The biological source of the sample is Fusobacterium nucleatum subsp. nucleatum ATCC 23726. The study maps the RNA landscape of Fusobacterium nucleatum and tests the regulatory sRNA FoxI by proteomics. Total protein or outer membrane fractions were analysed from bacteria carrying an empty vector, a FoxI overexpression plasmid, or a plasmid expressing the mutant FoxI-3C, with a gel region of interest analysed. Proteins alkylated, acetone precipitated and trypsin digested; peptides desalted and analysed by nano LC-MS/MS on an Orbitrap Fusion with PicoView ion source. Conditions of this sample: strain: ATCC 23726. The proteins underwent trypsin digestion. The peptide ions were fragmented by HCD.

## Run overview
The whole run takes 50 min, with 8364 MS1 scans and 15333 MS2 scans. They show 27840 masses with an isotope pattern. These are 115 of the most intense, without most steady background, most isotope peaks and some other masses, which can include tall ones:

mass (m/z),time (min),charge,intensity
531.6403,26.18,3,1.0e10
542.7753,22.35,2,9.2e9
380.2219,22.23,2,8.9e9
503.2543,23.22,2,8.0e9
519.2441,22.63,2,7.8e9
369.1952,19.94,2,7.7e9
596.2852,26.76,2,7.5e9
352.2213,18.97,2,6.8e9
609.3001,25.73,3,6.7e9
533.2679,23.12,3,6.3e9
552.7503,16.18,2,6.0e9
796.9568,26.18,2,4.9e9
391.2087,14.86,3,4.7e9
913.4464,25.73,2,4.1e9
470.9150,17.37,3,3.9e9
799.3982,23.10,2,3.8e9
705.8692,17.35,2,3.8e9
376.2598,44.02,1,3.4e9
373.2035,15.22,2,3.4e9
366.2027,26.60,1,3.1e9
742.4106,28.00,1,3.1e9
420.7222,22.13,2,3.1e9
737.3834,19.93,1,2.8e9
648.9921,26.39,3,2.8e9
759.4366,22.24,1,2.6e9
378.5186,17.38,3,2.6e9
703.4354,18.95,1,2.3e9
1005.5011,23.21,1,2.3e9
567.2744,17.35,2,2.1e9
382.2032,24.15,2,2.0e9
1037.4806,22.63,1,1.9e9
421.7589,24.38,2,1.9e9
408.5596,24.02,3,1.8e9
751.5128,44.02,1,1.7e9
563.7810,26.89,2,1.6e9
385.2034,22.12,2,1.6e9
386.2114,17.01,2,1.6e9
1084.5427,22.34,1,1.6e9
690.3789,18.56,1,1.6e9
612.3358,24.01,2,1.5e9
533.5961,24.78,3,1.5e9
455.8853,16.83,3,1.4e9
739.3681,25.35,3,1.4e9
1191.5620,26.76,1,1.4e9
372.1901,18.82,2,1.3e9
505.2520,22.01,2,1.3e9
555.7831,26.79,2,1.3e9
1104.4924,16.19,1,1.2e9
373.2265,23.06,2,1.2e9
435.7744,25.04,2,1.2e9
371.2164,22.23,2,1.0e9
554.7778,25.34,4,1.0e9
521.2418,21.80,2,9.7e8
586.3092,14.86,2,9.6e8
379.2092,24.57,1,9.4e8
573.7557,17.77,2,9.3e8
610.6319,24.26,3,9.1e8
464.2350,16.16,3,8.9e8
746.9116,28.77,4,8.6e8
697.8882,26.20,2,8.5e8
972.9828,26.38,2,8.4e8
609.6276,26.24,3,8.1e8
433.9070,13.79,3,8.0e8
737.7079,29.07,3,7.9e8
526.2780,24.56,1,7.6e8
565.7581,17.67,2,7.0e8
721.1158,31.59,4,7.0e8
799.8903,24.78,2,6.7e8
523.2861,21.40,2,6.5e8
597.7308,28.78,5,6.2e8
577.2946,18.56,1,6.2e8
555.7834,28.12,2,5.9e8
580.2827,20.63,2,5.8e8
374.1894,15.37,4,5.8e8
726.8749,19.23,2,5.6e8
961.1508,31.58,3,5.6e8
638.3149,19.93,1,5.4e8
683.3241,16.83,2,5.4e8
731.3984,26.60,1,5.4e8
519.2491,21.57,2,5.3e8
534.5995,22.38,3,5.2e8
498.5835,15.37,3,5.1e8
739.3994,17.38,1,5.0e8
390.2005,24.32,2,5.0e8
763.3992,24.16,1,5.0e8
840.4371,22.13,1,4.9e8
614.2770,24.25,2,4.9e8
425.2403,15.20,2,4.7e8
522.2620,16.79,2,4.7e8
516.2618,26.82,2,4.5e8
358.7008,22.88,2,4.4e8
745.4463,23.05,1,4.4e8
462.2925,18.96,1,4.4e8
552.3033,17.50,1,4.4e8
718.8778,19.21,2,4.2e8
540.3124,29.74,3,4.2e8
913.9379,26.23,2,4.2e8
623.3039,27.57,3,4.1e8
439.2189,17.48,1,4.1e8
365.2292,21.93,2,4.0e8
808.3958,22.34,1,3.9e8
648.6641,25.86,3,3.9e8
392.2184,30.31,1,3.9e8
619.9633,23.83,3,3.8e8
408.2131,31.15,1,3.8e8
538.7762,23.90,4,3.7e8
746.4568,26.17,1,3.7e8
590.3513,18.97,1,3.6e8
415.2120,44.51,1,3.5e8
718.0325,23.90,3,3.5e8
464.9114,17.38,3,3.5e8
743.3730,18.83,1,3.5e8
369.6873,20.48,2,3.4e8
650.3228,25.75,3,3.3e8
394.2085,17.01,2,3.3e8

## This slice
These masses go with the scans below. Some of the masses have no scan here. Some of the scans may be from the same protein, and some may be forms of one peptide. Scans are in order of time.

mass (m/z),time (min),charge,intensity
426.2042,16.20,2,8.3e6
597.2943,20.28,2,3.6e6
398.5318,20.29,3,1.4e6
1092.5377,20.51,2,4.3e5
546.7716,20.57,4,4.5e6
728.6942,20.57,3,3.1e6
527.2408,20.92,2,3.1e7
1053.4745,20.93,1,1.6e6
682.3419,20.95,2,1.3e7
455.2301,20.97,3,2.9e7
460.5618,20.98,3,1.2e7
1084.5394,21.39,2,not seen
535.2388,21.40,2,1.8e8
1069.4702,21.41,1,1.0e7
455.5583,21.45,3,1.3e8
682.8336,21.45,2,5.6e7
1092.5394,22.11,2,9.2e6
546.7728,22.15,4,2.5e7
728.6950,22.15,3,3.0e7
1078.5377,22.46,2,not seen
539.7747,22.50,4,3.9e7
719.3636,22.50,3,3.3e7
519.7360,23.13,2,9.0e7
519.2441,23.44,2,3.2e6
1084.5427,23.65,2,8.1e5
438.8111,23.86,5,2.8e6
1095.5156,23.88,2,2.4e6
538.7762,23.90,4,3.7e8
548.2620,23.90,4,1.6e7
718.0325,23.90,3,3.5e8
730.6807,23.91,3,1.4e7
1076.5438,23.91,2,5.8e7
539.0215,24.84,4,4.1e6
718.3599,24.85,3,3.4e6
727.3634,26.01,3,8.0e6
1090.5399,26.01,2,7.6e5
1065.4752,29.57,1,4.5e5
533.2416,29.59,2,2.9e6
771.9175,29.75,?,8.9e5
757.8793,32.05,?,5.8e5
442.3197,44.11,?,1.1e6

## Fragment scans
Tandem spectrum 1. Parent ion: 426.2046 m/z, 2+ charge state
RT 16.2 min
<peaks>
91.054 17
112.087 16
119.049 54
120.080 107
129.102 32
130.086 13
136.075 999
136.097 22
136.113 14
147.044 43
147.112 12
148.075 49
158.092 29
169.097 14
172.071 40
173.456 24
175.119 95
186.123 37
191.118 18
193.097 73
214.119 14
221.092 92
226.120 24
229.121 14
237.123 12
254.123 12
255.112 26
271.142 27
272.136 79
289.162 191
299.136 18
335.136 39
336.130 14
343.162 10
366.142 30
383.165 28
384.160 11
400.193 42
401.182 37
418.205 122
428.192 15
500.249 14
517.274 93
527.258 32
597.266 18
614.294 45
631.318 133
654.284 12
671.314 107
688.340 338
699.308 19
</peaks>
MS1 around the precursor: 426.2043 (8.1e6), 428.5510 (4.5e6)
Assignment: YGNVENR, probability 99%
From: Major outer membrane protein (HMPREF0397_1003, D5RCR8)
Peaks accounted for: {"immonium R-NH3": 112.087, "immonium Y": 136.075, "y(1)-NH3+": 158.092, "int GN": 172.071, "y(1)+": 175.119, "int NV-CO": 186.123, "a(2)+": 193.097, "int NV": 214.119, "b(2)+": 221.092, "int GNV": 271.142, "y(2)-NH3+": 272.136, "y(2)+": 289.162, "b(3)+": 335.136, "int NVE": 343.162, "y(3)-H2O+": 400.193, "y(3)-NH3+": 401.182, "y(3)+": 418.205, "y(4)-NH3+": 500.249, "y(4)+": 517.274, "y(5)-NH3+": 614.294, "y(5)+": 631.318, "y(6)-NH3+": 671.314, "y(6)+": 688.340}

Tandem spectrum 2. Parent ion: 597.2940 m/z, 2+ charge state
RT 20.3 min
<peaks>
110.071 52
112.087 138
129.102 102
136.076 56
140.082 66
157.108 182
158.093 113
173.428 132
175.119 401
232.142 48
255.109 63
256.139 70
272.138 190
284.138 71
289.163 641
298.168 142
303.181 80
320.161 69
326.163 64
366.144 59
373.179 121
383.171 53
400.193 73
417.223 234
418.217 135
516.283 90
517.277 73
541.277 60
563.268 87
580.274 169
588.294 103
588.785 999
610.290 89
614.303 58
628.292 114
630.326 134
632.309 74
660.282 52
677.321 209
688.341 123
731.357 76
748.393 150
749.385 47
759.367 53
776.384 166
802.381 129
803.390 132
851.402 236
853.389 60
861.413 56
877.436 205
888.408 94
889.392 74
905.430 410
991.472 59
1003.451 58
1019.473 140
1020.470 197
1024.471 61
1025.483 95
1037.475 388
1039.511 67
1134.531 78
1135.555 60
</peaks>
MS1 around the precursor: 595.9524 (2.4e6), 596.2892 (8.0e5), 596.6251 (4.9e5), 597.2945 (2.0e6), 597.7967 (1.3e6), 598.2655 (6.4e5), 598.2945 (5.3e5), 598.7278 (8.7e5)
Relative to scan 1, this peptide measures about 342.18 Da heavier. Shared peaks include that scan's y(1)+, y(2)+, y(4)+ and y(6)+. Shifted by that mass: that scan's b(2)+ to 563.268 (b(4)+ here), b(3)+ to 677.321 (b(5)+ here).
Assignment: RWYGNVENR, probability 99%
From: Major outer membrane protein (HMPREF0397_1003, D5RCR8)
Peaks accounted for: {"immonium R-NH3": 112.087, "immonium Y": 136.076, "y(1)-H2O+": 157.108, "y(1)-NH3+": 158.093, "y(1)+": 175.119, "y(2)-NH3+": 272.138, "y(2)+": 289.163, "b(2)-NH3+": 326.163, "y(3)-H2O+": 400.193, "y(4)+": 517.277, "b(4)+": 563.268, "precursor-H2O++": 588.294, "precursor-NH3++": 588.785, "b(5)+": 677.321, "y(6)+": 688.341, "a(6)+": 748.393, "b(6)-NH3+": 759.367, "b(6)+": 776.384, "y(7)+": 851.402, "a(7)+": 877.436, "b(7)-NH3+": 888.408, "b(7)+": 905.430, "a(8)+": 991.472, "b(8)+": 1019.473, "y(8)-NH3+": 1020.470, "y(8)+": 1037.475}

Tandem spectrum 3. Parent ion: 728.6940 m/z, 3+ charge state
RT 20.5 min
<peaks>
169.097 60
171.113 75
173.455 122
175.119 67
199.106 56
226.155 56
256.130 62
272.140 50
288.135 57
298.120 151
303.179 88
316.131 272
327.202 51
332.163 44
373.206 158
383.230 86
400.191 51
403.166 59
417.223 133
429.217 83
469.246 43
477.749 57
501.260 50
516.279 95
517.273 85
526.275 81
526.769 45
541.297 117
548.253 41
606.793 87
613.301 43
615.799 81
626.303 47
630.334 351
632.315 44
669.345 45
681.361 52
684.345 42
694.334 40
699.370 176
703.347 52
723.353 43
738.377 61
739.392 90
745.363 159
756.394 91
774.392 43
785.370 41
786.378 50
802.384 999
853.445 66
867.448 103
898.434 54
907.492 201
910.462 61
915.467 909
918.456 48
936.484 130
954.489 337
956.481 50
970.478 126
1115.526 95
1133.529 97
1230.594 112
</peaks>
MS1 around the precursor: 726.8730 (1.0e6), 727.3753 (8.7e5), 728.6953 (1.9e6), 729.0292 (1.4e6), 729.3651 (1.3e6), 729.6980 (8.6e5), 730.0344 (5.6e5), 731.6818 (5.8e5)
Assignment: TPKKEDPASPW(+31.99)LGDNVNAGR, probability 90%
From: Major outer membrane protein (HMPREF0397_1003, D5RCR8)
Peaks accounted for: {"int PA": 169.097, "a(2)+": 171.113, "y(1)+": 175.119, "b(2)+": 199.106, "int PK": 226.155, "int PAS": 256.130, "int PW(+31.99)-CO": 288.135, "y(3)+": 303.179, "int PW(+31.99)": 316.131, "b(3)+": 327.202, "int W(+31.99)L": 332.163, "y(4)-NH3+": 400.191, "y(4)+": 417.223, "int PW(+31.99)L": 429.217, "b(9)++": 477.749, "b(10)-H2O++": 517.273, "b(10)++": 526.275, "y(11)-H2O++": 606.793, "y(6)-NH3+": 613.301, "y(11)++": 615.799, "b(11)-H2O++": 626.303, "y(6)+": 630.334, "b(6)-H2O+": 681.361, "b(6)+": 699.370, "y(7)+": 745.363, "y(8)+": 802.384, "b(8)+": 867.448, "y(9)-NH3+": 898.434, "y(9)+": 915.467, "b(9)-H2O+": 936.484, "b(9)+": 954.489, "y(10)-H2O+": 1115.526, "y(10)+": 1133.529, "y(11)+": 1230.594}

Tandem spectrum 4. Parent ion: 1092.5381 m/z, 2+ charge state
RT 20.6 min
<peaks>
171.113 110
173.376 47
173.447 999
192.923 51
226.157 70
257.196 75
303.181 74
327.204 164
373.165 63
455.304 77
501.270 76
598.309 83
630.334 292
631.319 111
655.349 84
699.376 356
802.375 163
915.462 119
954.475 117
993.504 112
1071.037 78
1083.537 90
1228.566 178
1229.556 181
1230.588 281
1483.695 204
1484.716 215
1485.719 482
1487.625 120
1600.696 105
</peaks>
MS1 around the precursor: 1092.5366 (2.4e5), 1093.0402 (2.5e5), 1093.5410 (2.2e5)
Assignment: TPKKEDPASPW(+31.99)LGDNVNAGR, probability 40%
From: Major outer membrane protein (HMPREF0397_1003, D5RCR8), if the peptide is right
Peaks accounted for: {"a(2)+": 171.113, "int PK": 226.157, "int KK": 257.196, "y(3)+": 303.181, "b(3)+": 327.204, "b(4)+": 455.304, "int KKED": 501.270, "y(6)+": 630.334, "b(6)+": 699.376, "y(8)+": 802.375, "y(9)+": 915.462, "b(9)+": 954.475, "y(18)++": 993.504, "precursor-H2O++": 1083.537, "y(11)+": 1230.588, "y(14)+": 1485.719}

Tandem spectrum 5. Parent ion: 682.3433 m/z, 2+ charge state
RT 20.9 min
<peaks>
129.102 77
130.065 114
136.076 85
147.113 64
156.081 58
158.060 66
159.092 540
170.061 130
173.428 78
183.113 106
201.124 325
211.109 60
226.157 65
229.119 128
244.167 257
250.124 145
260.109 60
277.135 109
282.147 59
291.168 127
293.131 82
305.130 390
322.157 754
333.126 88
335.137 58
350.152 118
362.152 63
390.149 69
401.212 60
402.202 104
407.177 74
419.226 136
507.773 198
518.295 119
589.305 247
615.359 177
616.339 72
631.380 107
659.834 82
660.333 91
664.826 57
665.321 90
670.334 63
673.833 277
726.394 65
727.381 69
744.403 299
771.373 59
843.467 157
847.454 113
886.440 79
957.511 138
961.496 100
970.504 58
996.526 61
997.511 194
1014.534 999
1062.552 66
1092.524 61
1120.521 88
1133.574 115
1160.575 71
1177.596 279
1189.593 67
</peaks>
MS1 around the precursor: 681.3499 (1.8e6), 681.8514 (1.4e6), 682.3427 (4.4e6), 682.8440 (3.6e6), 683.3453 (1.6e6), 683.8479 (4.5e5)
Assignment: WYGNVENRTPK, probability 99%
From: Major outer membrane protein (HMPREF0397_1003, D5RCR8)
Peaks accounted for: {"y(1)-H2O+": 129.102, "immonium Y": 136.076, "y(1)+": 147.113, "immonium W": 159.092, "int VE-CO": 201.124, "int VE-H2O": 211.109, "y(2)-H2O+": 226.157, "int VE": 229.119, "y(2)+": 244.167, "a(2)+": 322.157, "int YGN": 335.137, "b(2)+": 350.152, "b(3)+": 407.177, "y(9)++": 507.773, "y(10)++": 589.305, "y(5)+": 615.359, "precursor-NH3++": 673.833, "y(6)-H2O+": 726.394, "y(6)-NH3+": 727.381, "y(6)+": 744.403, "y(7)+": 843.467, "y(8)+": 957.511, "y(9)-H2O+": 996.526, "y(9)-NH3+": 997.511, "y(9)+": 1014.534, "a(9)+": 1092.524, "b(9)+": 1120.521, "y(10)-NH3+": 1160.575, "y(10)+": 1177.596}

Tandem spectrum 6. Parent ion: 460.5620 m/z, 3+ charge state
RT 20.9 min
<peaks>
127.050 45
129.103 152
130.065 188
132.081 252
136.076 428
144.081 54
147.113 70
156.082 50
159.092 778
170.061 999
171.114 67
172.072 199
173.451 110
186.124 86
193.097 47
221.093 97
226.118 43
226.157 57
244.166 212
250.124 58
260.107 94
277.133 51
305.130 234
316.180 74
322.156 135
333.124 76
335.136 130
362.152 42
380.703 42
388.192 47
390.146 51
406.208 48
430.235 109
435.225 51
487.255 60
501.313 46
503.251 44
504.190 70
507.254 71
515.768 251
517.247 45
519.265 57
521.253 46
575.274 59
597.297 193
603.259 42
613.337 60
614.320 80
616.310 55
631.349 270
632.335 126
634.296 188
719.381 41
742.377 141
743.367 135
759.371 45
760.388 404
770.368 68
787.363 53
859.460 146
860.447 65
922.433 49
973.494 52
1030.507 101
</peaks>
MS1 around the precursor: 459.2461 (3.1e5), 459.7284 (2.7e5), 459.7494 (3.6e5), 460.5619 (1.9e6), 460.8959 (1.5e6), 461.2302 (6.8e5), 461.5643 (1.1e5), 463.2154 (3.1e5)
Assignment: not identified

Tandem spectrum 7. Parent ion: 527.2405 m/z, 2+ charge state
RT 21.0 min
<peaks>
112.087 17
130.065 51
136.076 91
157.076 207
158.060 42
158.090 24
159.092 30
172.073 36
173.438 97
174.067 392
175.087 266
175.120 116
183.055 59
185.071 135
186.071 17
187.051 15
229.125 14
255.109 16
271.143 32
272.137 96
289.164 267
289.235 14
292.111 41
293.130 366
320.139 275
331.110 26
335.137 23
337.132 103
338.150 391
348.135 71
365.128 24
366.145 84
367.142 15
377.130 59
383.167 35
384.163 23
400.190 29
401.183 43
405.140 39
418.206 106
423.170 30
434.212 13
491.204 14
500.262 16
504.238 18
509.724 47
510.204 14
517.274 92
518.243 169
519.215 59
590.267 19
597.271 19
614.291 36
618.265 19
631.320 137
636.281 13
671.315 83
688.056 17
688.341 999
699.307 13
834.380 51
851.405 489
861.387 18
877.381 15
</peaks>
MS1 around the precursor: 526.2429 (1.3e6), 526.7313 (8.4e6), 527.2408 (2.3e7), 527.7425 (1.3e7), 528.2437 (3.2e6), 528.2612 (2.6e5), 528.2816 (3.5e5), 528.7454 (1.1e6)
Relative to scan 2, the neutral mass is about 140.11 Da lighter. The peaks in common include scan 2's y(1)+, y(2)+, y(4)+, y(6)+ and y(7)+. Moved by the same mass: that scan's b(4)+ to 423.170 (b(3)+ here), b(6)+ to 636.281 (b(5)+ here).
Assignment: W(+15.99)YGNVENR, probability 90%
From: Major outer membrane protein (HMPREF0397_1003, D5RCR8)
Peaks accounted for: {"immonium R-NH3": 112.087, "immonium Y": 136.076, "immonium W": 159.092, "int GN": 172.073, "a(1)+": 175.087, "y(1)+": 175.120, "int GNV": 271.143, "y(2)-NH3+": 272.137, "y(2)+": 289.164, "int YGN": 335.137, "a(2)+": 338.150, "b(2)-H2O+": 348.135, "b(2)+": 366.145, "y(3)-NH3+": 401.183, "y(3)+": 418.206, "b(3)+": 423.170, "y(4)+": 517.274, "precursor-H2O++": 518.243, "y(5)-NH3+": 614.291, "b(5)-H2O+": 618.265, "y(5)+": 631.320, "b(5)+": 636.281, "y(6)-NH3+": 671.315, "y(6)+": 688.341, "y(7)-NH3+": 834.380, "y(7)+": 851.405}

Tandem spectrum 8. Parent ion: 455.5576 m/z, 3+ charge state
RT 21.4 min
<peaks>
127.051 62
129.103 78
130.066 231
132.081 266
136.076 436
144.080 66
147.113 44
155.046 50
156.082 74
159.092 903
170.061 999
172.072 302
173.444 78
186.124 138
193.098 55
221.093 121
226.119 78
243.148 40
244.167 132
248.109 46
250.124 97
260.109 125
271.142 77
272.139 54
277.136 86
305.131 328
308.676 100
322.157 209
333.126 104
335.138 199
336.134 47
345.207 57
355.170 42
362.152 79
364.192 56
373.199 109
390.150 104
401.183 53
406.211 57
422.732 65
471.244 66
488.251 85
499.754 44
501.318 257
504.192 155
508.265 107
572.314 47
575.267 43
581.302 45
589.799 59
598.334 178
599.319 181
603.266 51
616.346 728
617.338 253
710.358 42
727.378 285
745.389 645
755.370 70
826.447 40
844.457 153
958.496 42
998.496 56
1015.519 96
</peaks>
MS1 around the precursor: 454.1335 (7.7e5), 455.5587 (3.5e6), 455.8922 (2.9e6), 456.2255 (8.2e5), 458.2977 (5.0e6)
Compared with scan 5, the neutral mass is about 0.98 Da heavier. Shared peaks include that scan's y(1)+ and y(2)+. Shifted by that mass: that scan's y(5)+ to 616.346, y(6)+ to 745.389, y(7)+ to 844.457, y(8)+ to 958.496, y(9)+ to 1015.519.
Assignment: WYGNVEN(+0.98)RTPK, probability 99%
From: Major outer membrane protein (HMPREF0397_1003, D5RCR8)
Peaks accounted for: {"y(1)-H2O+": 129.103, "immonium Y": 136.076, "y(1)+": 147.113, "immonium W": 159.092, "int GN": 172.072, "int YG-CO": 193.098, "int YG": 221.093, "y(2)+": 244.167, "int GNV": 271.142, "int N(+0.98)R": 272.139, "y(5)++": 308.676, "a(2)+": 322.157, "int YGN": 335.138, "y(6)-H2O++": 364.192, "y(6)++": 373.199, "int EN(+0.98)R": 401.183, "y(7)++": 422.732, "y(8)-NH3++": 471.244, "y(9)-NH3++": 499.754, "y(4)+": 501.318, "b(4)-NH3+": 504.192, "y(9)++": 508.265, "y(10)++": 589.799, "y(5)-H2O+": 598.334, "y(5)-NH3+": 599.319, "b(5)-NH3+": 603.266, "y(5)+": 616.346, "y(6)-H2O+": 727.378, "y(6)+": 745.389, "y(7)-H2O+": 826.447, "y(7)+": 844.457, "y(8)+": 958.496, "y(9)-NH3+": 998.496, "y(9)+": 1015.519}

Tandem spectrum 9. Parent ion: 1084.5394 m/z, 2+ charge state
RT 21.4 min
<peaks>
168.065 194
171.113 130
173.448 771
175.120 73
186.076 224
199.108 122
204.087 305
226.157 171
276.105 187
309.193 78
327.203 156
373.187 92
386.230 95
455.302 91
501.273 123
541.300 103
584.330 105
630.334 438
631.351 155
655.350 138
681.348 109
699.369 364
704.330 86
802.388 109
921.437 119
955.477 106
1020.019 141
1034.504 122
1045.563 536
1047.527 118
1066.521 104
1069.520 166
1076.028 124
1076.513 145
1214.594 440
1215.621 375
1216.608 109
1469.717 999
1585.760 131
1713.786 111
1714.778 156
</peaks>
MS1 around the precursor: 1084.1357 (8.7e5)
Assignment: TPKKEDPASPW(+15.99)LGDNVNAGR, probability 35%
From: Major outer membrane protein (HMPREF0397_1003, D5RCR8), if the peptide is right
Peaks accounted for: {"a(2)+": 171.113, "y(1)+": 175.120, "b(2)+": 199.108, "int PK": 226.157, "b(3)-H2O+": 309.193, "b(3)+": 327.203, "int W(+15.99)LG": 373.187, "b(4)+": 455.302, "y(6)+": 630.334, "b(6)+": 699.369, "y(8)+": 802.388, "y(17)++": 921.437, "precursor-NH3++": 1076.028, "y(11)+": 1214.594, "y(14)+": 1469.717, "y(16)+": 1713.786, "y(16)+ isotope": 1714.778}

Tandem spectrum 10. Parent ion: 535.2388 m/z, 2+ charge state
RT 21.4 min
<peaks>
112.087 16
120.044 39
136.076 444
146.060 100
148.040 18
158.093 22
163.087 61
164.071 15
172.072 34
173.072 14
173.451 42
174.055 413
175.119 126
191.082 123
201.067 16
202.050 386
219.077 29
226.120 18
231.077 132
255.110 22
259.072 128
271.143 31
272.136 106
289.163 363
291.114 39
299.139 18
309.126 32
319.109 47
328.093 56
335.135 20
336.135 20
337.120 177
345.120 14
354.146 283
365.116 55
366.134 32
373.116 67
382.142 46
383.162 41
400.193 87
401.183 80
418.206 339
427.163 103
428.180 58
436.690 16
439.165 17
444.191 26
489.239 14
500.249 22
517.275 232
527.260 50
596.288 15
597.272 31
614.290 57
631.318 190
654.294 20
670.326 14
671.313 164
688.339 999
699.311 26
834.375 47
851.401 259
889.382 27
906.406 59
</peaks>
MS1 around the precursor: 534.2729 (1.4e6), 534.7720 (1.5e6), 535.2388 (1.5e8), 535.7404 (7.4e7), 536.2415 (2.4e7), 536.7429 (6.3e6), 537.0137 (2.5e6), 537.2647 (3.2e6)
Relative to scan 7, this peptide measures about 16.00 Da heavier. The peaks in common include that scan's y(1)+, y(2)+, y(3)+, y(4)+, y(5)+, y(6)+ and y(7)+. Moved by the same mass: scan 7's b(2)+ to 382.142, b(3)+ to 439.165.
Assignment: W(+31.99)YGNVENR, probability 90%
From: Major outer membrane protein (HMPREF0397_1003, D5RCR8)
Peaks accounted for: {"immonium R-NH3": 112.087, "immonium Y": 136.076, "y(1)-NH3+": 158.093, "int GN": 172.072, "y(1)+": 175.119, "a(1)+": 191.082, "int GNV": 271.143, "y(2)-NH3+": 272.136, "y(2)+": 289.163, "int YGN": 335.135, "a(2)+": 354.146, "b(2)+": 382.142, "y(3)-H2O+": 400.193, "y(3)-NH3+": 401.183, "y(3)+": 418.206, "b(3)+": 439.165, "y(4)-NH3+": 500.249, "y(4)+": 517.275, "y(5)-NH3+": 614.290, "y(5)+": 631.318, "y(6)-H2O+": 670.326, "y(6)-NH3+": 671.313, "y(6)+": 688.339, "y(7)-NH3+": 834.375, "y(7)+": 851.401}

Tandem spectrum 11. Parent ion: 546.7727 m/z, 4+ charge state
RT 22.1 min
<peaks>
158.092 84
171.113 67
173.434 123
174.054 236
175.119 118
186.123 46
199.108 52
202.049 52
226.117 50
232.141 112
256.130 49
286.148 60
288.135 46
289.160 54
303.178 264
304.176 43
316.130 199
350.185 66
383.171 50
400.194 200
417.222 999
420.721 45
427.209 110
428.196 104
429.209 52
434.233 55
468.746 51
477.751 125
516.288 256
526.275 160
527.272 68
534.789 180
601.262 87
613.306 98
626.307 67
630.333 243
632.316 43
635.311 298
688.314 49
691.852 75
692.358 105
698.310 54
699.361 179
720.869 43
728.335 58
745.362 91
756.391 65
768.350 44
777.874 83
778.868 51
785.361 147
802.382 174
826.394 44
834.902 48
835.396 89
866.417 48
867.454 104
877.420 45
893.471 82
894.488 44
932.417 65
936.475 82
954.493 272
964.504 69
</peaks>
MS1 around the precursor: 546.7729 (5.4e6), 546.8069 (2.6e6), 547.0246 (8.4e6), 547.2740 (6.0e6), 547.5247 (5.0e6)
Same neutral mass as scan 3, at another charge, but 2 min later. Shared peaks include that scan's b(9)++, b(10)++, y(1)+, y(3)+, y(4)+, y(6)+, y(7)+ and y(8)+.
Assignment: TPKKEDPASPW(+31.99)LGDNVNAGR, probability 90%
From: Major outer membrane protein (HMPREF0397_1003, D5RCR8)
Peaks accounted for: {"y(1)-NH3+": 158.092, "a(2)+": 171.113, "y(1)+": 175.119, "b(2)+": 199.108, "y(2)+": 232.141, "int PAS": 256.130, "y(3)-NH3+": 286.148, "int PW(+31.99)-CO": 288.135, "y(3)+": 303.178, "int PW(+31.99)": 316.130, "b(6)++": 350.185, "y(4)-NH3+": 400.194, "y(4)+": 417.222, "b(8)++": 434.233, "b(9)-H2O++": 468.746, "b(9)++": 477.751, "y(5)+": 516.288, "b(10)++": 526.275, "int PW(+31.99)LGD": 601.262, "y(6)-NH3+": 613.306, "b(11)-H2O++": 626.307, "y(6)+": 630.333, "b(11)++": 635.311, "b(12)++": 691.852, "b(12)++ isotope": 692.358, "b(6)+": 699.361, "y(7)-NH3+": 728.335, "y(7)+": 745.362, "b(14)++": 777.874, "y(8)-NH3+": 785.361, "y(8)+": 802.382, "b(15)-NH3++": 826.394, "b(15)++": 834.902, "b(15)++ isotope": 835.396, "b(8)+": 867.454, "b(9)-H2O+": 936.475, "b(9)+": 954.493}

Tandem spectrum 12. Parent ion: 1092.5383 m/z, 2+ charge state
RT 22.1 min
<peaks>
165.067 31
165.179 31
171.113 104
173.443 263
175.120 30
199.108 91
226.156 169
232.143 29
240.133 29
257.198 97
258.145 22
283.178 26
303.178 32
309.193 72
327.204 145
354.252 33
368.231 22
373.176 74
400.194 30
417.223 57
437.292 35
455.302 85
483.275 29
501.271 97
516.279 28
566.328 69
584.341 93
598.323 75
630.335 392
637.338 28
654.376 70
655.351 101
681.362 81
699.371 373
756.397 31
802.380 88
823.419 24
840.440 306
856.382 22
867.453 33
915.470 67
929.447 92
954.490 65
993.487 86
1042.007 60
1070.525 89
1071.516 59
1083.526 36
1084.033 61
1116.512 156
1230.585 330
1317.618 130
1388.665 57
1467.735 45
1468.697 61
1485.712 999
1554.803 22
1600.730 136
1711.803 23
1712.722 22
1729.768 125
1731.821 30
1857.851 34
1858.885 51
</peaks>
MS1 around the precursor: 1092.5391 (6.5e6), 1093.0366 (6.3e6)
Same neutral mass as scan 11, at another charge and at about the same time. The peaks in common include that scan's b(9)+, y(1)+, y(2)+, y(3)+, y(4)+, y(5)+, y(6)+ and y(8)+.
Assignment: TPKKEDPASPW(+31.99)LGDNVNAGR, probability 85%
From: Major outer membrane protein (HMPREF0397_1003, D5RCR8)
Peaks accounted for: {"a(2)+": 171.113, "y(1)+": 175.120, "b(2)+": 199.108, "int PK": 226.156, "y(2)+": 232.143, "int KE-H2O": 240.133, "int KK": 257.198, "int KE": 258.145, "y(3)+": 303.178, "b(3)-H2O+": 309.193, "b(3)+": 327.204, "int PKK": 354.252, "y(4)-NH3+": 400.194, "y(4)+": 417.223, "b(4)-H2O+": 437.292, "b(4)+": 455.302, "int KKED": 501.271, "y(5)+": 516.279, "b(5)-H2O+": 566.328, "b(5)+": 584.341, "int PKKED": 598.323, "y(6)+": 630.335, "b(6)-H2O+": 681.362, "b(6)+": 699.371, "y(8)+": 802.380, "y(16)-H2O++": 856.382, "b(8)+": 867.453, "y(9)+": 915.470, "y(17)++": 929.447, "b(9)+": 954.490, "y(18)++": 993.487, "y(19)++": 1042.007, "precursor-H2O++": 1083.526, "precursor-NH3++": 1084.033, "y(10)-NH3+": 1116.512, "y(11)+": 1230.585, "y(12)+": 1317.618, "y(13)+": 1388.665, "y(14)-NH3+": 1468.697, "y(14)+": 1485.712, "y(15)+": 1600.730, "y(16)-NH3+": 1712.722, "y(16)+": 1729.768, "y(17)+": 1857.851}

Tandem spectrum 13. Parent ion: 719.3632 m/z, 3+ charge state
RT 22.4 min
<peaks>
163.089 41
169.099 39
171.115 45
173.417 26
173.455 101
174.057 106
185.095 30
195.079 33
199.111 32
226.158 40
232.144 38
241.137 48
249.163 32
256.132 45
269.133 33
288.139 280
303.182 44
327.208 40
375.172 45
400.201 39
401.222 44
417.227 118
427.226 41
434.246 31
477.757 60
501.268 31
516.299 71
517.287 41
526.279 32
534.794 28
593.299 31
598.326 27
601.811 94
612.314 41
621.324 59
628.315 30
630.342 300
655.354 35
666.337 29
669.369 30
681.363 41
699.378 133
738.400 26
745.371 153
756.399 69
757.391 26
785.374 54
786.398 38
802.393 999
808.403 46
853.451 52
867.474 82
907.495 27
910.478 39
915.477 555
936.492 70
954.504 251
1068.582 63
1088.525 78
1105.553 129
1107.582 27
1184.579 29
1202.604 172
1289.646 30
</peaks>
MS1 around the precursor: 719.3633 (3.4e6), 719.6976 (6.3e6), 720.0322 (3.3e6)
Compared with scan 3, this peptide measures about 27.99 Da lighter. Shared peaks include scan 3's b(9)++, b(10)++, y(3)+, y(4)+, y(6)+, y(7)+, y(8)+ and y(9)+. Shifted by that mass, divided by the ion's charge: that scan's y(10)+ to 1105.553, y(11)+ to 1202.604, y(11)++ to 601.811.
Assignment: TPKKEDPASPW(+3.99)LGDNVNAGR, probability 90%
From: Major outer membrane protein (HMPREF0397_1003, D5RCR8)
Peaks accounted for: {"int PA": 169.099, "a(2)+": 171.115, "int SP": 185.095, "b(2)+": 199.111, "int PK": 226.158, "y(2)+": 232.144, "int PAS": 256.132, "int PW(+3.99)": 288.139, "y(3)+": 303.182, "b(3)+": 327.208, "int SPW(+3.99)": 375.172, "y(4)-NH3+": 400.201, "int PW(+3.99)L": 401.222, "y(4)+": 417.227, "b(9)++": 477.757, "y(5)+": 516.299, "b(10)++": 526.279, "y(11)-NH3++": 593.299, "int PKKED": 598.326, "y(11)++": 601.811, "b(11)-H2O++": 612.314, "b(11)++": 621.324, "y(6)+": 630.342, "b(6)-H2O+": 681.363, "b(6)+": 699.378, "y(7)+": 745.371, "y(8)-NH3+": 785.374, "y(8)+": 802.393, "b(8)+": 867.474, "y(9)+": 915.477, "b(9)-H2O+": 936.492, "b(9)+": 954.504, "y(10)-NH3+": 1088.525, "y(10)+": 1105.553, "y(11)+": 1202.604, "y(12)+": 1289.646}

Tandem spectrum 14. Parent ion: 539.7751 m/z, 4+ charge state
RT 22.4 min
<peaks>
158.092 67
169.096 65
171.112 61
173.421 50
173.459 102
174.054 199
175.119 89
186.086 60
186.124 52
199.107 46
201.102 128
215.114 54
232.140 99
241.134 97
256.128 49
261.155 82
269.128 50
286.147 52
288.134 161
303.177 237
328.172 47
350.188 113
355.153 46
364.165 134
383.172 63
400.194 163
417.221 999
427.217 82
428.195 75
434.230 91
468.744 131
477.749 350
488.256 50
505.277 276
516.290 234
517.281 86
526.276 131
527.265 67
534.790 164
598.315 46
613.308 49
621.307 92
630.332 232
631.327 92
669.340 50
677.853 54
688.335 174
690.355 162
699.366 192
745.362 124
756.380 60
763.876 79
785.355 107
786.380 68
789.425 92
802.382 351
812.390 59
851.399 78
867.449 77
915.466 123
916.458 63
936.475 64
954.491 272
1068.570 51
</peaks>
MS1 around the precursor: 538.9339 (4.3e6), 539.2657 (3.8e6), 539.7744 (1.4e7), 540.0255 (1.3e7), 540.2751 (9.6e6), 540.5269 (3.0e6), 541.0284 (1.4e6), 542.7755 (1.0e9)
The same neutral mass as scan 13, at another charge and at about the same time. The peaks in common include that scan's y(2)+, y(3)+, y(4)+, y(5)+, y(6)+, y(7)+, y(8)+ and y(9)+.
Assignment: TPKKEDPASPW(+3.99)LGDNVNAGR, probability 90%
From: Major outer membrane protein (HMPREF0397_1003, D5RCR8)
Peaks accounted for: {"y(1)-NH3+": 158.092, "int PA": 169.096, "a(2)+": 171.112, "y(1)+": 175.119, "int NA": 186.086, "b(2)+": 199.107, "y(2)-NH3+": 215.114, "y(2)+": 232.140, "int PAS": 256.128, "y(3)-NH3+": 286.147, "int PW(+3.99)": 288.134, "y(3)+": 303.177, "b(6)++": 350.188, "y(4)-NH3+": 400.194, "y(4)+": 417.221, "b(8)++": 434.230, "b(9)-H2O++": 468.744, "b(9)++": 477.749, "y(5)+": 516.290, "b(10)++": 526.276, "y(6)-NH3+": 613.308, "b(11)++": 621.307, "y(6)+": 630.332, "b(12)-NH3++": 669.340, "b(12)++": 677.853, "b(6)+": 699.366, "y(7)+": 745.362, "b(14)++": 763.876, "y(8)-NH3+": 785.355, "y(8)+": 802.382, "b(15)-NH3++": 812.390, "y(16)++": 851.399, "b(8)+": 867.449, "y(9)+": 915.466, "b(9)-H2O+": 936.475, "b(9)+": 954.491}

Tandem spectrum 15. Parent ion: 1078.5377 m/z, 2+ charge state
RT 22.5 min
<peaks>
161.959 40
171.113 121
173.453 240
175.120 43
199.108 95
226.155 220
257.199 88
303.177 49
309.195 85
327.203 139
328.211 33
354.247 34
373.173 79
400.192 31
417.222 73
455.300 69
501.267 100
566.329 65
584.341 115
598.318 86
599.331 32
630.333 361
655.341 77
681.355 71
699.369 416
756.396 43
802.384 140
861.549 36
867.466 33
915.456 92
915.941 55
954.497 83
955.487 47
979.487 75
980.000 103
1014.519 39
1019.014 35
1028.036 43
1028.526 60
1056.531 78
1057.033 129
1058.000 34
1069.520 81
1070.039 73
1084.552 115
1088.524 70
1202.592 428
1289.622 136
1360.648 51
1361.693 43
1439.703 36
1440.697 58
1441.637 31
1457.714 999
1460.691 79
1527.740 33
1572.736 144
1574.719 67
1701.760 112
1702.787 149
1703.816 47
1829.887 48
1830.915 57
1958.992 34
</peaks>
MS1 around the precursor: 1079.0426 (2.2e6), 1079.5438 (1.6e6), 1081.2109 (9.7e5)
Same neutral mass as scan 13, at another charge and at about the same time. Recurring here: that scan's b(9)+, y(3)+, y(4)+, y(6)+, y(8)+, y(9)+, y(11)+ and y(12)+.
Assignment: TPKKEDPASPW(+3.99)LGDNVNAGR, probability 85%
From: Major outer membrane protein (HMPREF0397_1003, D5RCR8)
Peaks accounted for: {"a(2)+": 171.113, "y(1)+": 175.120, "b(2)+": 199.108, "int PK": 226.155, "int KK": 257.199, "y(3)+": 303.177, "b(3)-H2O+": 309.195, "b(3)+": 327.203, "int KED": 373.173, "y(4)-NH3+": 400.192, "y(4)+": 417.222, "b(4)+": 455.300, "int KKED": 501.267, "b(5)-H2O+": 566.329, "b(5)+": 584.341, "int PKKED": 598.318, "y(6)+": 630.333, "b(6)-H2O+": 681.355, "b(6)+": 699.369, "y(8)+": 802.384, "b(8)+": 867.466, "y(9)+": 915.456, "b(9)+": 954.497, "y(18)++": 979.487, "y(19)-H2O++": 1019.014, "y(19)++": 1028.036, "precursor-H2O++": 1069.520, "precursor-NH3++": 1070.039, "y(10)-NH3+": 1088.524, "y(11)+": 1202.592, "y(12)+": 1289.622, "y(13)+": 1360.648, "y(14)-H2O+": 1439.703, "y(14)-NH3+": 1440.697, "y(14)+": 1457.714, "y(15)+": 1572.736, "y(16)+": 1701.760, "y(17)+": 1829.887}

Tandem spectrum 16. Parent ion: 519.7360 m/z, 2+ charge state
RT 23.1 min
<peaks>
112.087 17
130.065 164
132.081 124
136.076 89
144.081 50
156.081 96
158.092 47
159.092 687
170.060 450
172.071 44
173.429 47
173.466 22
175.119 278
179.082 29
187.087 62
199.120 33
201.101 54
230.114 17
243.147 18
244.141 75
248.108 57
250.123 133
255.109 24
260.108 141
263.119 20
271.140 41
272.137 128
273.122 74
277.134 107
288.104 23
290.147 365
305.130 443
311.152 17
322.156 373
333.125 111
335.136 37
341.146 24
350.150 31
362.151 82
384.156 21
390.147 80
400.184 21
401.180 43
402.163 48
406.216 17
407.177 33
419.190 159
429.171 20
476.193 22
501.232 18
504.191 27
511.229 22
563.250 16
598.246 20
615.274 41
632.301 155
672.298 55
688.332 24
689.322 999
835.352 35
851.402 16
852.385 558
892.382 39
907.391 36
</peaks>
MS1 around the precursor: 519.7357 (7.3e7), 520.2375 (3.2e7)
Relative to scan 8, the neutral mass is about 326.19 Da lighter. Shifted by that mass: scan 8's y(4)+ to 175.119 (y(1)+ here), y(5)+ to 290.147 (y(2)+ here), y(6)+ to 419.190 (y(3)+ here), y(8)+ to 632.301 (y(5)+ here), y(9)+ to 689.322 (y(6)+ here).
Assignment: WYGNVEN(+0.98)R, probability 99%
From: Major outer membrane protein (HMPREF0397_1003, D5RCR8)
Peaks accounted for: {"immonium R-NH3": 112.087, "immonium Y": 136.076, "y(1)-NH3+": 158.092, "immonium W": 159.092, "int GN": 172.071, "y(1)+": 175.119, "int GNV": 271.140, "y(2)-H2O+": 272.137, "y(2)-NH3+": 273.122, "y(2)+": 290.147, "a(2)+": 322.156, "int YGN": 335.136, "b(2)+": 350.150, "int GNVE": 400.184, "y(3)-H2O+": 401.180, "y(3)-NH3+": 402.163, "y(3)+": 419.190, "y(4)-NH3+": 501.232, "b(4)-NH3+": 504.191, "y(5)-NH3+": 615.274, "y(5)+": 632.301, "y(6)-NH3+": 672.298, "y(6)+": 689.322, "y(7)-NH3+": 835.352, "y(7)+": 852.385}

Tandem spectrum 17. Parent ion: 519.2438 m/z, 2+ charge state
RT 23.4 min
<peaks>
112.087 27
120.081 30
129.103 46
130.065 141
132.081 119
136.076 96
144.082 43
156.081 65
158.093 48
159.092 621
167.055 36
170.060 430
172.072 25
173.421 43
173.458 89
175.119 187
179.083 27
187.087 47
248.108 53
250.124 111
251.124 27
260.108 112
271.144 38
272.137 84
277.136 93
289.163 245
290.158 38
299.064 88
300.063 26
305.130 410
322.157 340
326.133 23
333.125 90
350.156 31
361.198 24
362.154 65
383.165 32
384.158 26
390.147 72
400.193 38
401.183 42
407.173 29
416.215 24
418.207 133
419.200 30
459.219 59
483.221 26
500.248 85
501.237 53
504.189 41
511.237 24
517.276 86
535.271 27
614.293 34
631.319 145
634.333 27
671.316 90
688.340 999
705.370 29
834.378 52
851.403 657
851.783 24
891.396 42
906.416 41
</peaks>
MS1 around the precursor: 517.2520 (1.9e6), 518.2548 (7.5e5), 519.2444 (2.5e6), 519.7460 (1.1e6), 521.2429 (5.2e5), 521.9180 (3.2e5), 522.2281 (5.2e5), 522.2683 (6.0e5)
Against scan 16, the neutral mass is about 0.98 Da lighter. The peaks in common include that scan's y(1)+. Shifted by that mass: that scan's y(2)+ to 289.163, y(3)+ to 418.207, y(5)+ to 631.319, y(6)+ to 688.340, y(7)+ to 851.403.
Assignment: WYGNVENR, probability 99%
From: Major outer membrane protein (HMPREF0397_1003, D5RCR8)
Peaks accounted for: {"immonium R-NH3": 112.087, "immonium Y": 136.076, "y(1)-NH3+": 158.093, "immonium W": 159.092, "int GN": 172.072, "y(1)+": 175.119, "int GNV": 271.144, "y(2)-NH3+": 272.137, "y(2)+": 289.163, "a(2)+": 322.157, "y(3)-H2O+": 400.193, "y(3)-NH3+": 401.183, "b(3)+": 407.173, "y(3)+": 418.207, "y(4)-NH3+": 500.248, "b(4)-NH3+": 504.189, "y(4)+": 517.276, "y(5)-NH3+": 614.293, "y(5)+": 631.319, "y(6)-NH3+": 671.316, "y(6)+": 688.340, "y(7)-NH3+": 834.378, "y(7)+": 851.403}

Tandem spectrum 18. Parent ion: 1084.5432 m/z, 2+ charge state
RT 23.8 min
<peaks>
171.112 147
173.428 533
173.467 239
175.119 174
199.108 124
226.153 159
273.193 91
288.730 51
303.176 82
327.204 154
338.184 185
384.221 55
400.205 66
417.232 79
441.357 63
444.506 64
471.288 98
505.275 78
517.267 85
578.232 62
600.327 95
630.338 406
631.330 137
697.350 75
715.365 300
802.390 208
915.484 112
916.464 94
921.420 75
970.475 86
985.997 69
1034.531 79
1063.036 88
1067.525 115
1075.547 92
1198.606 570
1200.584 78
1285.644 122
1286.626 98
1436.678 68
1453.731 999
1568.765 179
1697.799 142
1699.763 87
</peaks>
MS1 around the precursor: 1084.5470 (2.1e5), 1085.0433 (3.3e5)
Assignment: not identified

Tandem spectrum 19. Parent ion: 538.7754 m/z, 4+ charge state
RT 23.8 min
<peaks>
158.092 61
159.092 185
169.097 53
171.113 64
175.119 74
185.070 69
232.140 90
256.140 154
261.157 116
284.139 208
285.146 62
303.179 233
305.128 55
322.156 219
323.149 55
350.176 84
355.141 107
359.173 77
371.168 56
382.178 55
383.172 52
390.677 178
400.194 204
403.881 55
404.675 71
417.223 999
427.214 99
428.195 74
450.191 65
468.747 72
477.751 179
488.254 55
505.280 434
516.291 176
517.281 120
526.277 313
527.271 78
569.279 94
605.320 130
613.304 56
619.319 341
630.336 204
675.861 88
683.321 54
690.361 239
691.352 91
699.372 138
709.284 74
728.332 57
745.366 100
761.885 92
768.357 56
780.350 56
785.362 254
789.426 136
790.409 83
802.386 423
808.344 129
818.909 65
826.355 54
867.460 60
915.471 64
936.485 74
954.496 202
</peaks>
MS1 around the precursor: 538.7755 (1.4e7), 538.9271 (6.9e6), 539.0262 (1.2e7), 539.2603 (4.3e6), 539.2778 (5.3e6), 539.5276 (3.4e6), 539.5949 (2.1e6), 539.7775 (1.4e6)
Relative to scan 15, the neutral mass is about 3.99 Da lighter. Shared peaks include scan 15's b(8)+, b(9)+, y(1)+, y(3)+, y(4)+, y(6)+, y(8)+ and y(9)+.
Assignment: TPKKEDPASPWLGDNVNAGR, probability 99%
From: Major outer membrane protein (HMPREF0397_1003, D5RCR8)
Peaks accounted for: {"y(1)-NH3+": 158.092, "immonium W": 159.092, "int PA": 169.097, "a(2)+": 171.113, "y(1)+": 175.119, "y(2)+": 232.140, "int PW": 284.139, "y(3)+": 303.179, "y(4)-NH3+": 400.194, "y(4)+": 417.223, "b(9)-H2O++": 468.747, "b(9)++": 477.751, "y(5)+": 516.291, "b(10)++": 526.277, "int PWLGD": 569.279, "y(6)-NH3+": 613.304, "b(11)++": 619.319, "y(6)+": 630.336, "b(12)++": 675.861, "int PWLGDN": 683.321, "b(6)+": 699.372, "y(7)-NH3+": 728.332, "y(7)+": 745.366, "b(14)++": 761.885, "y(8)-NH3+": 785.362, "y(8)+": 802.386, "b(15)++": 818.909, "b(8)+": 867.460, "y(9)+": 915.471, "b(9)-H2O+": 936.485, "b(9)+": 954.496}

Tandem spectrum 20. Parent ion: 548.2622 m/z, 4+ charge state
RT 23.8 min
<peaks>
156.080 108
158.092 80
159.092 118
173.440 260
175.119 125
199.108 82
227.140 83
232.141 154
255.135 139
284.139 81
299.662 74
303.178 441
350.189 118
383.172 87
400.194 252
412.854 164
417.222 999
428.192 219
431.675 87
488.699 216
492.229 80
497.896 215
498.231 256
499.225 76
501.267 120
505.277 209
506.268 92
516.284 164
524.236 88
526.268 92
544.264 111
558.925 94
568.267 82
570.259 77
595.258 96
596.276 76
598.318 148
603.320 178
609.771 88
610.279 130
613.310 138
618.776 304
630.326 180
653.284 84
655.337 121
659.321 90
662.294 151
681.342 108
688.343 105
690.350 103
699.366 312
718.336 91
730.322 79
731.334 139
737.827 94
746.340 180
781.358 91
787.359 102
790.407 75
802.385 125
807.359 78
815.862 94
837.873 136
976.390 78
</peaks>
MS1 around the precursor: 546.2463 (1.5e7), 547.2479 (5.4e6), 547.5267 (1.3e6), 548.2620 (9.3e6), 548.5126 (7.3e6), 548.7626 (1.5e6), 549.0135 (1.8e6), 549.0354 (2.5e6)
Against scan 19, this peptide measures about 37.95 Da heavier. The peaks in common include scan 19's b(6)+, b(10)++, y(1)+, y(2)+, y(3)+, y(4)+, y(5)+ and y(6)+. Shifted by that mass, divided by the ion's charge: scan 19's b(15)++ to 837.873.
Assignment: TPKKEDPASPWLGDNVNAGR and a calcium ion in place of two protons (+37.947 Da), position not fixed by the fragments, probability 90%
From: Major outer membrane protein (HMPREF0397_1003, D5RCR8)
Peaks accounted for: {"y(1)-NH3+": 158.092, "immonium W": 159.092, "y(1)+": 175.119, "b(2)+": 199.108, "y(2)+": 232.141, "int PW": 284.139, "y(3)+": 303.178, "b(6)++": 350.189, "y(4)-NH3+": 400.194, "y(4)+": 417.222, "int KKED": 501.267, "y(5)+": 516.284, "b(10)++": 526.268, "b(15)+++": 558.925, "y(10)++": 570.259, "int PKKED": 598.318, "y(11)-H2O++": 609.771, "y(6)-NH3+": 613.310, "y(11)++": 618.776, "y(6)+": 630.326, "y(12)-H2O++": 653.284, "y(12)++": 662.294, "b(6)+": 699.366, "y(14)-NH3++": 737.827, "y(14)++": 746.340, "b(15)++": 837.873}

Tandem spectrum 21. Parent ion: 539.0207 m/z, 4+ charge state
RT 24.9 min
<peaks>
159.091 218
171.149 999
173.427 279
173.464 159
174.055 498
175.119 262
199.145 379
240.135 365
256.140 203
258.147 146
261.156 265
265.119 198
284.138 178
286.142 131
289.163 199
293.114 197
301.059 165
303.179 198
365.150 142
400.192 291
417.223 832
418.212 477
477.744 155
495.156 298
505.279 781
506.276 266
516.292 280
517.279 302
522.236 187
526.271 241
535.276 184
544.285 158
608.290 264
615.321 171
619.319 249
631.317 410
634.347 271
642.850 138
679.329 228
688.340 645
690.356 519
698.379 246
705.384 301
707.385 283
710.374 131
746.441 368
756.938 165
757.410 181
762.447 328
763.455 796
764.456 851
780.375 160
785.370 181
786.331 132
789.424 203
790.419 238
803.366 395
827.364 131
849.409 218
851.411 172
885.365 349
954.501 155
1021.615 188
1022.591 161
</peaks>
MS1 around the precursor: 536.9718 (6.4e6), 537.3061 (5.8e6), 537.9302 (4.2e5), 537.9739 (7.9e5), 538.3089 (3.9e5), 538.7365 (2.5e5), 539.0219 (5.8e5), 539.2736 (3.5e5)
Against scan 19, this peptide measures about 0.98 Da heavier. The peaks in common include scan 19's b(9)+, b(9)++, b(10)++, b(11)++, y(1)+, y(3)+, y(4)+ and y(5)+. Moved by the same mass: that scan's y(6)+ to 631.317, y(8)+ to 803.366.
Assignment: TPKKEDPASPWLGDN(+0.98)VNAGR, probability 90% / TPKKEDPASPWLGDNVN(+0.98)AGR, probability 5%
The fragments leave the site open.
From: Major outer membrane protein (HMPREF0397_1003, D5RCR8)
Peaks accounted for (best match): {"immonium W": 159.091, "y(1)+": 175.119, "int LGD": 286.142, "y(3)+": 303.179, "y(4)-NH3+": 400.192, "y(4)+": 417.223, "b(9)++": 477.744, "y(5)+": 516.292, "b(10)-H2O++": 517.279, "b(10)++": 526.271, "b(11)++": 619.319, "y(6)+": 631.317, "y(13)++": 679.329, "y(15)++": 785.370, "y(8)-NH3+": 786.331, "y(8)+": 803.366, "b(9)+": 954.501}

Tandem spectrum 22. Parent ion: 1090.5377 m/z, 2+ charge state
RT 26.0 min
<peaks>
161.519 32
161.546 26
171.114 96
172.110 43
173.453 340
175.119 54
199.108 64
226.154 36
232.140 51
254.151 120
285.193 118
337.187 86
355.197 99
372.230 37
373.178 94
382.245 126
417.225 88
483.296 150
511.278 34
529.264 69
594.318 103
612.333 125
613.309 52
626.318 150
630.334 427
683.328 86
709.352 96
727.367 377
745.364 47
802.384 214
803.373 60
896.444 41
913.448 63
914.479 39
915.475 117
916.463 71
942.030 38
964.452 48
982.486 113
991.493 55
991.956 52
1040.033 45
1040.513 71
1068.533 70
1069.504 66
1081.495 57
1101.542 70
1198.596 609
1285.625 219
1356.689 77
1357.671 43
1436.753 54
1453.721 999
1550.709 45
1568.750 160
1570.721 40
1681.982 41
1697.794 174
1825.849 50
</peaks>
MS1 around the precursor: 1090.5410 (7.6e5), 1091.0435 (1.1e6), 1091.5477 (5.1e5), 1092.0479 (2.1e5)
Compared with scan 19, the neutral mass is about 27.99 Da heavier. The peaks in common include that scan's y(1)+, y(2)+, y(4)+, y(6)+, y(7)+, y(8)+ and y(9)+. Shifted by that mass: that scan's b(6)+ to 727.367, b(9)+ to 982.486.
Assignment: TPK(+27.99)KEDPASPWLGDNVNAGR, probability 90%
From: Major outer membrane protein (HMPREF0397_1003, D5RCR8)
Peaks accounted for: {"a(2)+": 171.114, "y(1)+": 175.119, "b(2)+": 199.108, "int PK(+27.99)-CO": 226.154, "y(2)+": 232.140, "int PK(+27.99)": 254.151, "int K(+27.99)K": 285.193, "b(3)-H2O+": 337.187, "b(3)+": 355.197, "int PK(+27.99)K": 382.245, "y(4)+": 417.225, "b(4)+": 483.296, "int K(+27.99)KED": 529.264, "b(5)-H2O+": 594.318, "b(5)+": 612.333, "y(6)-NH3+": 613.309, "int PK(+27.99)KED": 626.318, "y(6)+": 630.334, "b(6)-H2O+": 709.352, "b(6)+": 727.367, "y(7)+": 745.364, "y(8)+": 802.384, "y(17)++": 913.448, "y(9)+": 915.475, "b(9)+": 982.486, "y(18)++": 991.493, "y(19)++": 1040.033, "y(10)+": 1101.542, "y(11)+": 1198.596, "y(12)+": 1285.625, "y(13)+": 1356.689, "y(14)+": 1453.721, "y(15)-H2O+": 1550.709, "y(15)+": 1568.750, "y(16)+": 1697.794}

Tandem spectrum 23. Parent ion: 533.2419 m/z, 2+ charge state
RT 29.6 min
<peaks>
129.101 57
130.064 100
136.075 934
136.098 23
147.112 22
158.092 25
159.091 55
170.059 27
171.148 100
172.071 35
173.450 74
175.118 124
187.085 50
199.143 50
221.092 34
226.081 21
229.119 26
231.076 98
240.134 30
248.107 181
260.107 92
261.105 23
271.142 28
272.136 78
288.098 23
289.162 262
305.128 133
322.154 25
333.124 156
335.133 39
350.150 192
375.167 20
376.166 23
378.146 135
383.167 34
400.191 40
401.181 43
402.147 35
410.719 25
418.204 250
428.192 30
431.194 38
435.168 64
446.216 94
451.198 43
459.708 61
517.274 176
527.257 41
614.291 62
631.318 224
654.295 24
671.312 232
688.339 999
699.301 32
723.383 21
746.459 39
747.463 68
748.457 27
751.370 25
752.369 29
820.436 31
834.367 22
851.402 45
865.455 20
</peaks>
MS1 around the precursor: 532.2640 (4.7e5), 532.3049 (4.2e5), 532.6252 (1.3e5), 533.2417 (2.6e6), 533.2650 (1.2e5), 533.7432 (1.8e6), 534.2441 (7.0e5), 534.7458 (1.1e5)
Against scan 17, this peptide measures about 28.00 Da heavier. Recurring here: that scan's y(1)+, y(2)+, y(3)+, y(4)+, y(5)+, y(6)+ and y(7)+. Moved by the same mass: that scan's b(3)+ to 435.168.
Assignment: (+27.99)-WYGNVENR, probability 90%
From: Major outer membrane protein (HMPREF0397_1003, D5RCR8)
Peaks accounted for: {"immonium Y": 136.075, "y(1)-NH3+": 158.092, "immonium W": 159.091, "int GN": 172.071, "y(1)+": 175.118, "a(1)+": 187.085, "int YG": 221.092, "int VE": 229.119, "int GNV": 271.142, "y(2)-NH3+": 272.136, "y(2)+": 289.162, "int YGN": 335.133, "a(2)+": 350.150, "b(2)+": 378.146, "y(3)-H2O+": 400.191, "y(3)-NH3+": 401.181, "y(3)+": 418.204, "b(3)+": 435.168, "y(4)+": 517.274, "y(5)-NH3+": 614.291, "y(5)+": 631.318, "y(6)-NH3+": 671.312, "y(6)+": 688.339, "y(7)-NH3+": 834.367, "y(7)+": 851.402}

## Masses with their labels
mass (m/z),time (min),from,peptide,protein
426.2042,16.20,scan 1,YGNVENR,Major outer membrane protein (D5RCR8)
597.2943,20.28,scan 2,RWYGNVENR,Major outer membrane protein (D5RCR8)
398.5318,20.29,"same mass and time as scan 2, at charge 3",RWYGNVENR,Major outer membrane protein (D5RCR8)
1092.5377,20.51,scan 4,TPKKEDPASPW(+31.99)LGDNVNAGR (only a guess),"Major outer membrane protein (D5RCR8), if the peptide is right"
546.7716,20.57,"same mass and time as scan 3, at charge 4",TPKKEDPASPW(+31.99)LGDNVNAGR,Major outer membrane protein (D5RCR8)
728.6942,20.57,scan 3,TPKKEDPASPW(+31.99)LGDNVNAGR,Major outer membrane protein (D5RCR8)
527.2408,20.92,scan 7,W(+15.99)YGNVENR,Major outer membrane protein (D5RCR8)
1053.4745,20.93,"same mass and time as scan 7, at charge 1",W(+15.99)YGNVENR,Major outer membrane protein (D5RCR8)
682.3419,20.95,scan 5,WYGNVENRTPK,Major outer membrane protein (D5RCR8)
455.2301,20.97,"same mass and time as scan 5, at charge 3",WYGNVENRTPK,Major outer membrane protein (D5RCR8)
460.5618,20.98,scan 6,not assigned,-
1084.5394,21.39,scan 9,TPKKEDPASPW(+15.99)LGDNVNAGR (only a guess),"Major outer membrane protein (D5RCR8), if the peptide is right"
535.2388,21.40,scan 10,W(+31.99)YGNVENR,Major outer membrane protein (D5RCR8)
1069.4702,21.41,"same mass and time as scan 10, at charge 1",W(+31.99)YGNVENR,Major outer membrane protein (D5RCR8)
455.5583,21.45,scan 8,WYGNVEN(+0.98)RTPK,Major outer membrane protein (D5RCR8)
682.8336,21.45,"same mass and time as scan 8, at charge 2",WYGNVEN(+0.98)RTPK,Major outer membrane protein (D5RCR8)
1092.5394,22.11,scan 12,TPKKEDPASPW(+31.99)LGDNVNAGR,Major outer membrane protein (D5RCR8)
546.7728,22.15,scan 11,TPKKEDPASPW(+31.99)LGDNVNAGR,Major outer membrane protein (D5RCR8)
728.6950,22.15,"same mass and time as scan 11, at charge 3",TPKKEDPASPW(+31.99)LGDNVNAGR,Major outer membrane protein (D5RCR8)
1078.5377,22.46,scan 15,TPKKEDPASPW(+3.99)LGDNVNAGR,Major outer membrane protein (D5RCR8)
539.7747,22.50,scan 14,TPKKEDPASPW(+3.99)LGDNVNAGR,Major outer membrane protein (D5RCR8)
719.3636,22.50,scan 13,TPKKEDPASPW(+3.99)LGDNVNAGR,Major outer membrane protein (D5RCR8)
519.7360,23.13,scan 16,WYGNVEN(+0.98)R,Major outer membrane protein (D5RCR8)
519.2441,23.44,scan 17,WYGNVENR,Major outer membrane protein (D5RCR8)
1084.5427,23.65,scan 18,not assigned,-
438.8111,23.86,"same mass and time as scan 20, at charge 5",TPKKEDPASPWLGDNVNAGR + a calcium ion in place of two protons (+37.947 Da) (site open),Major outer membrane protein (D5RCR8)
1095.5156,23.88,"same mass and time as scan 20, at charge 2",TPKKEDPASPWLGDNVNAGR + a calcium ion in place of two protons (+37.947 Da) (site open),Major outer membrane protein (D5RCR8)
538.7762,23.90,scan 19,TPKKEDPASPWLGDNVNAGR,Major outer membrane protein (D5RCR8)
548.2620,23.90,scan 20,"TPKKEDPASPWLGDNVNAGR plus a calcium ion in place of two protons (+37.947 Da), site not determined",Major outer membrane protein (D5RCR8)
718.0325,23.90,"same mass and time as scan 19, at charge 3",TPKKEDPASPWLGDNVNAGR,Major outer membrane protein (D5RCR8)
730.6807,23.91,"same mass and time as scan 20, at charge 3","TPKKEDPASPWLGDNVNAGR plus a calcium ion in place of two protons (+37.947 Da), site not determined",Major outer membrane protein (D5RCR8)
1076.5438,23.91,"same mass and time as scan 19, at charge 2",TPKKEDPASPWLGDNVNAGR,Major outer membrane protein (D5RCR8)
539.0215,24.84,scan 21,TPKKEDPASPWLGDN(+0.98)VNAGR (site uncertain),Major outer membrane protein (D5RCR8)
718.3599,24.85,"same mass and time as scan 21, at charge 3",TPKKEDPASPWLGDN(+0.98)VNAGR (site uncertain),Major outer membrane protein (D5RCR8)
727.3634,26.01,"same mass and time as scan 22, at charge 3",TPK(+27.99)KEDPASPWLGDNVNAGR,Major outer membrane protein (D5RCR8)
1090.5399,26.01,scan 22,TPK(+27.99)KEDPASPWLGDNVNAGR,Major outer membrane protein (D5RCR8)
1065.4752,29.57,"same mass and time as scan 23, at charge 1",(+27.99)-WYGNVENR,Major outer membrane protein (D5RCR8)
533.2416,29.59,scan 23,(+27.99)-WYGNVENR,Major outer membrane protein (D5RCR8)
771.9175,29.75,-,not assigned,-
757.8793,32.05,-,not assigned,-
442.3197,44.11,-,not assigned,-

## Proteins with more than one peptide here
- Scans 1, 2, 3, 5, 7, 8, 10, 11, 12, 13, 14, 15, 16, 17, 19, 20, 21, 22 and 23: 5 peptides of Major outer membrane protein (HMPREF0397_1003, D5RCR8). These scans cover residues 65-93 of its 368 residues. Scans 4 and 9 may belong here too.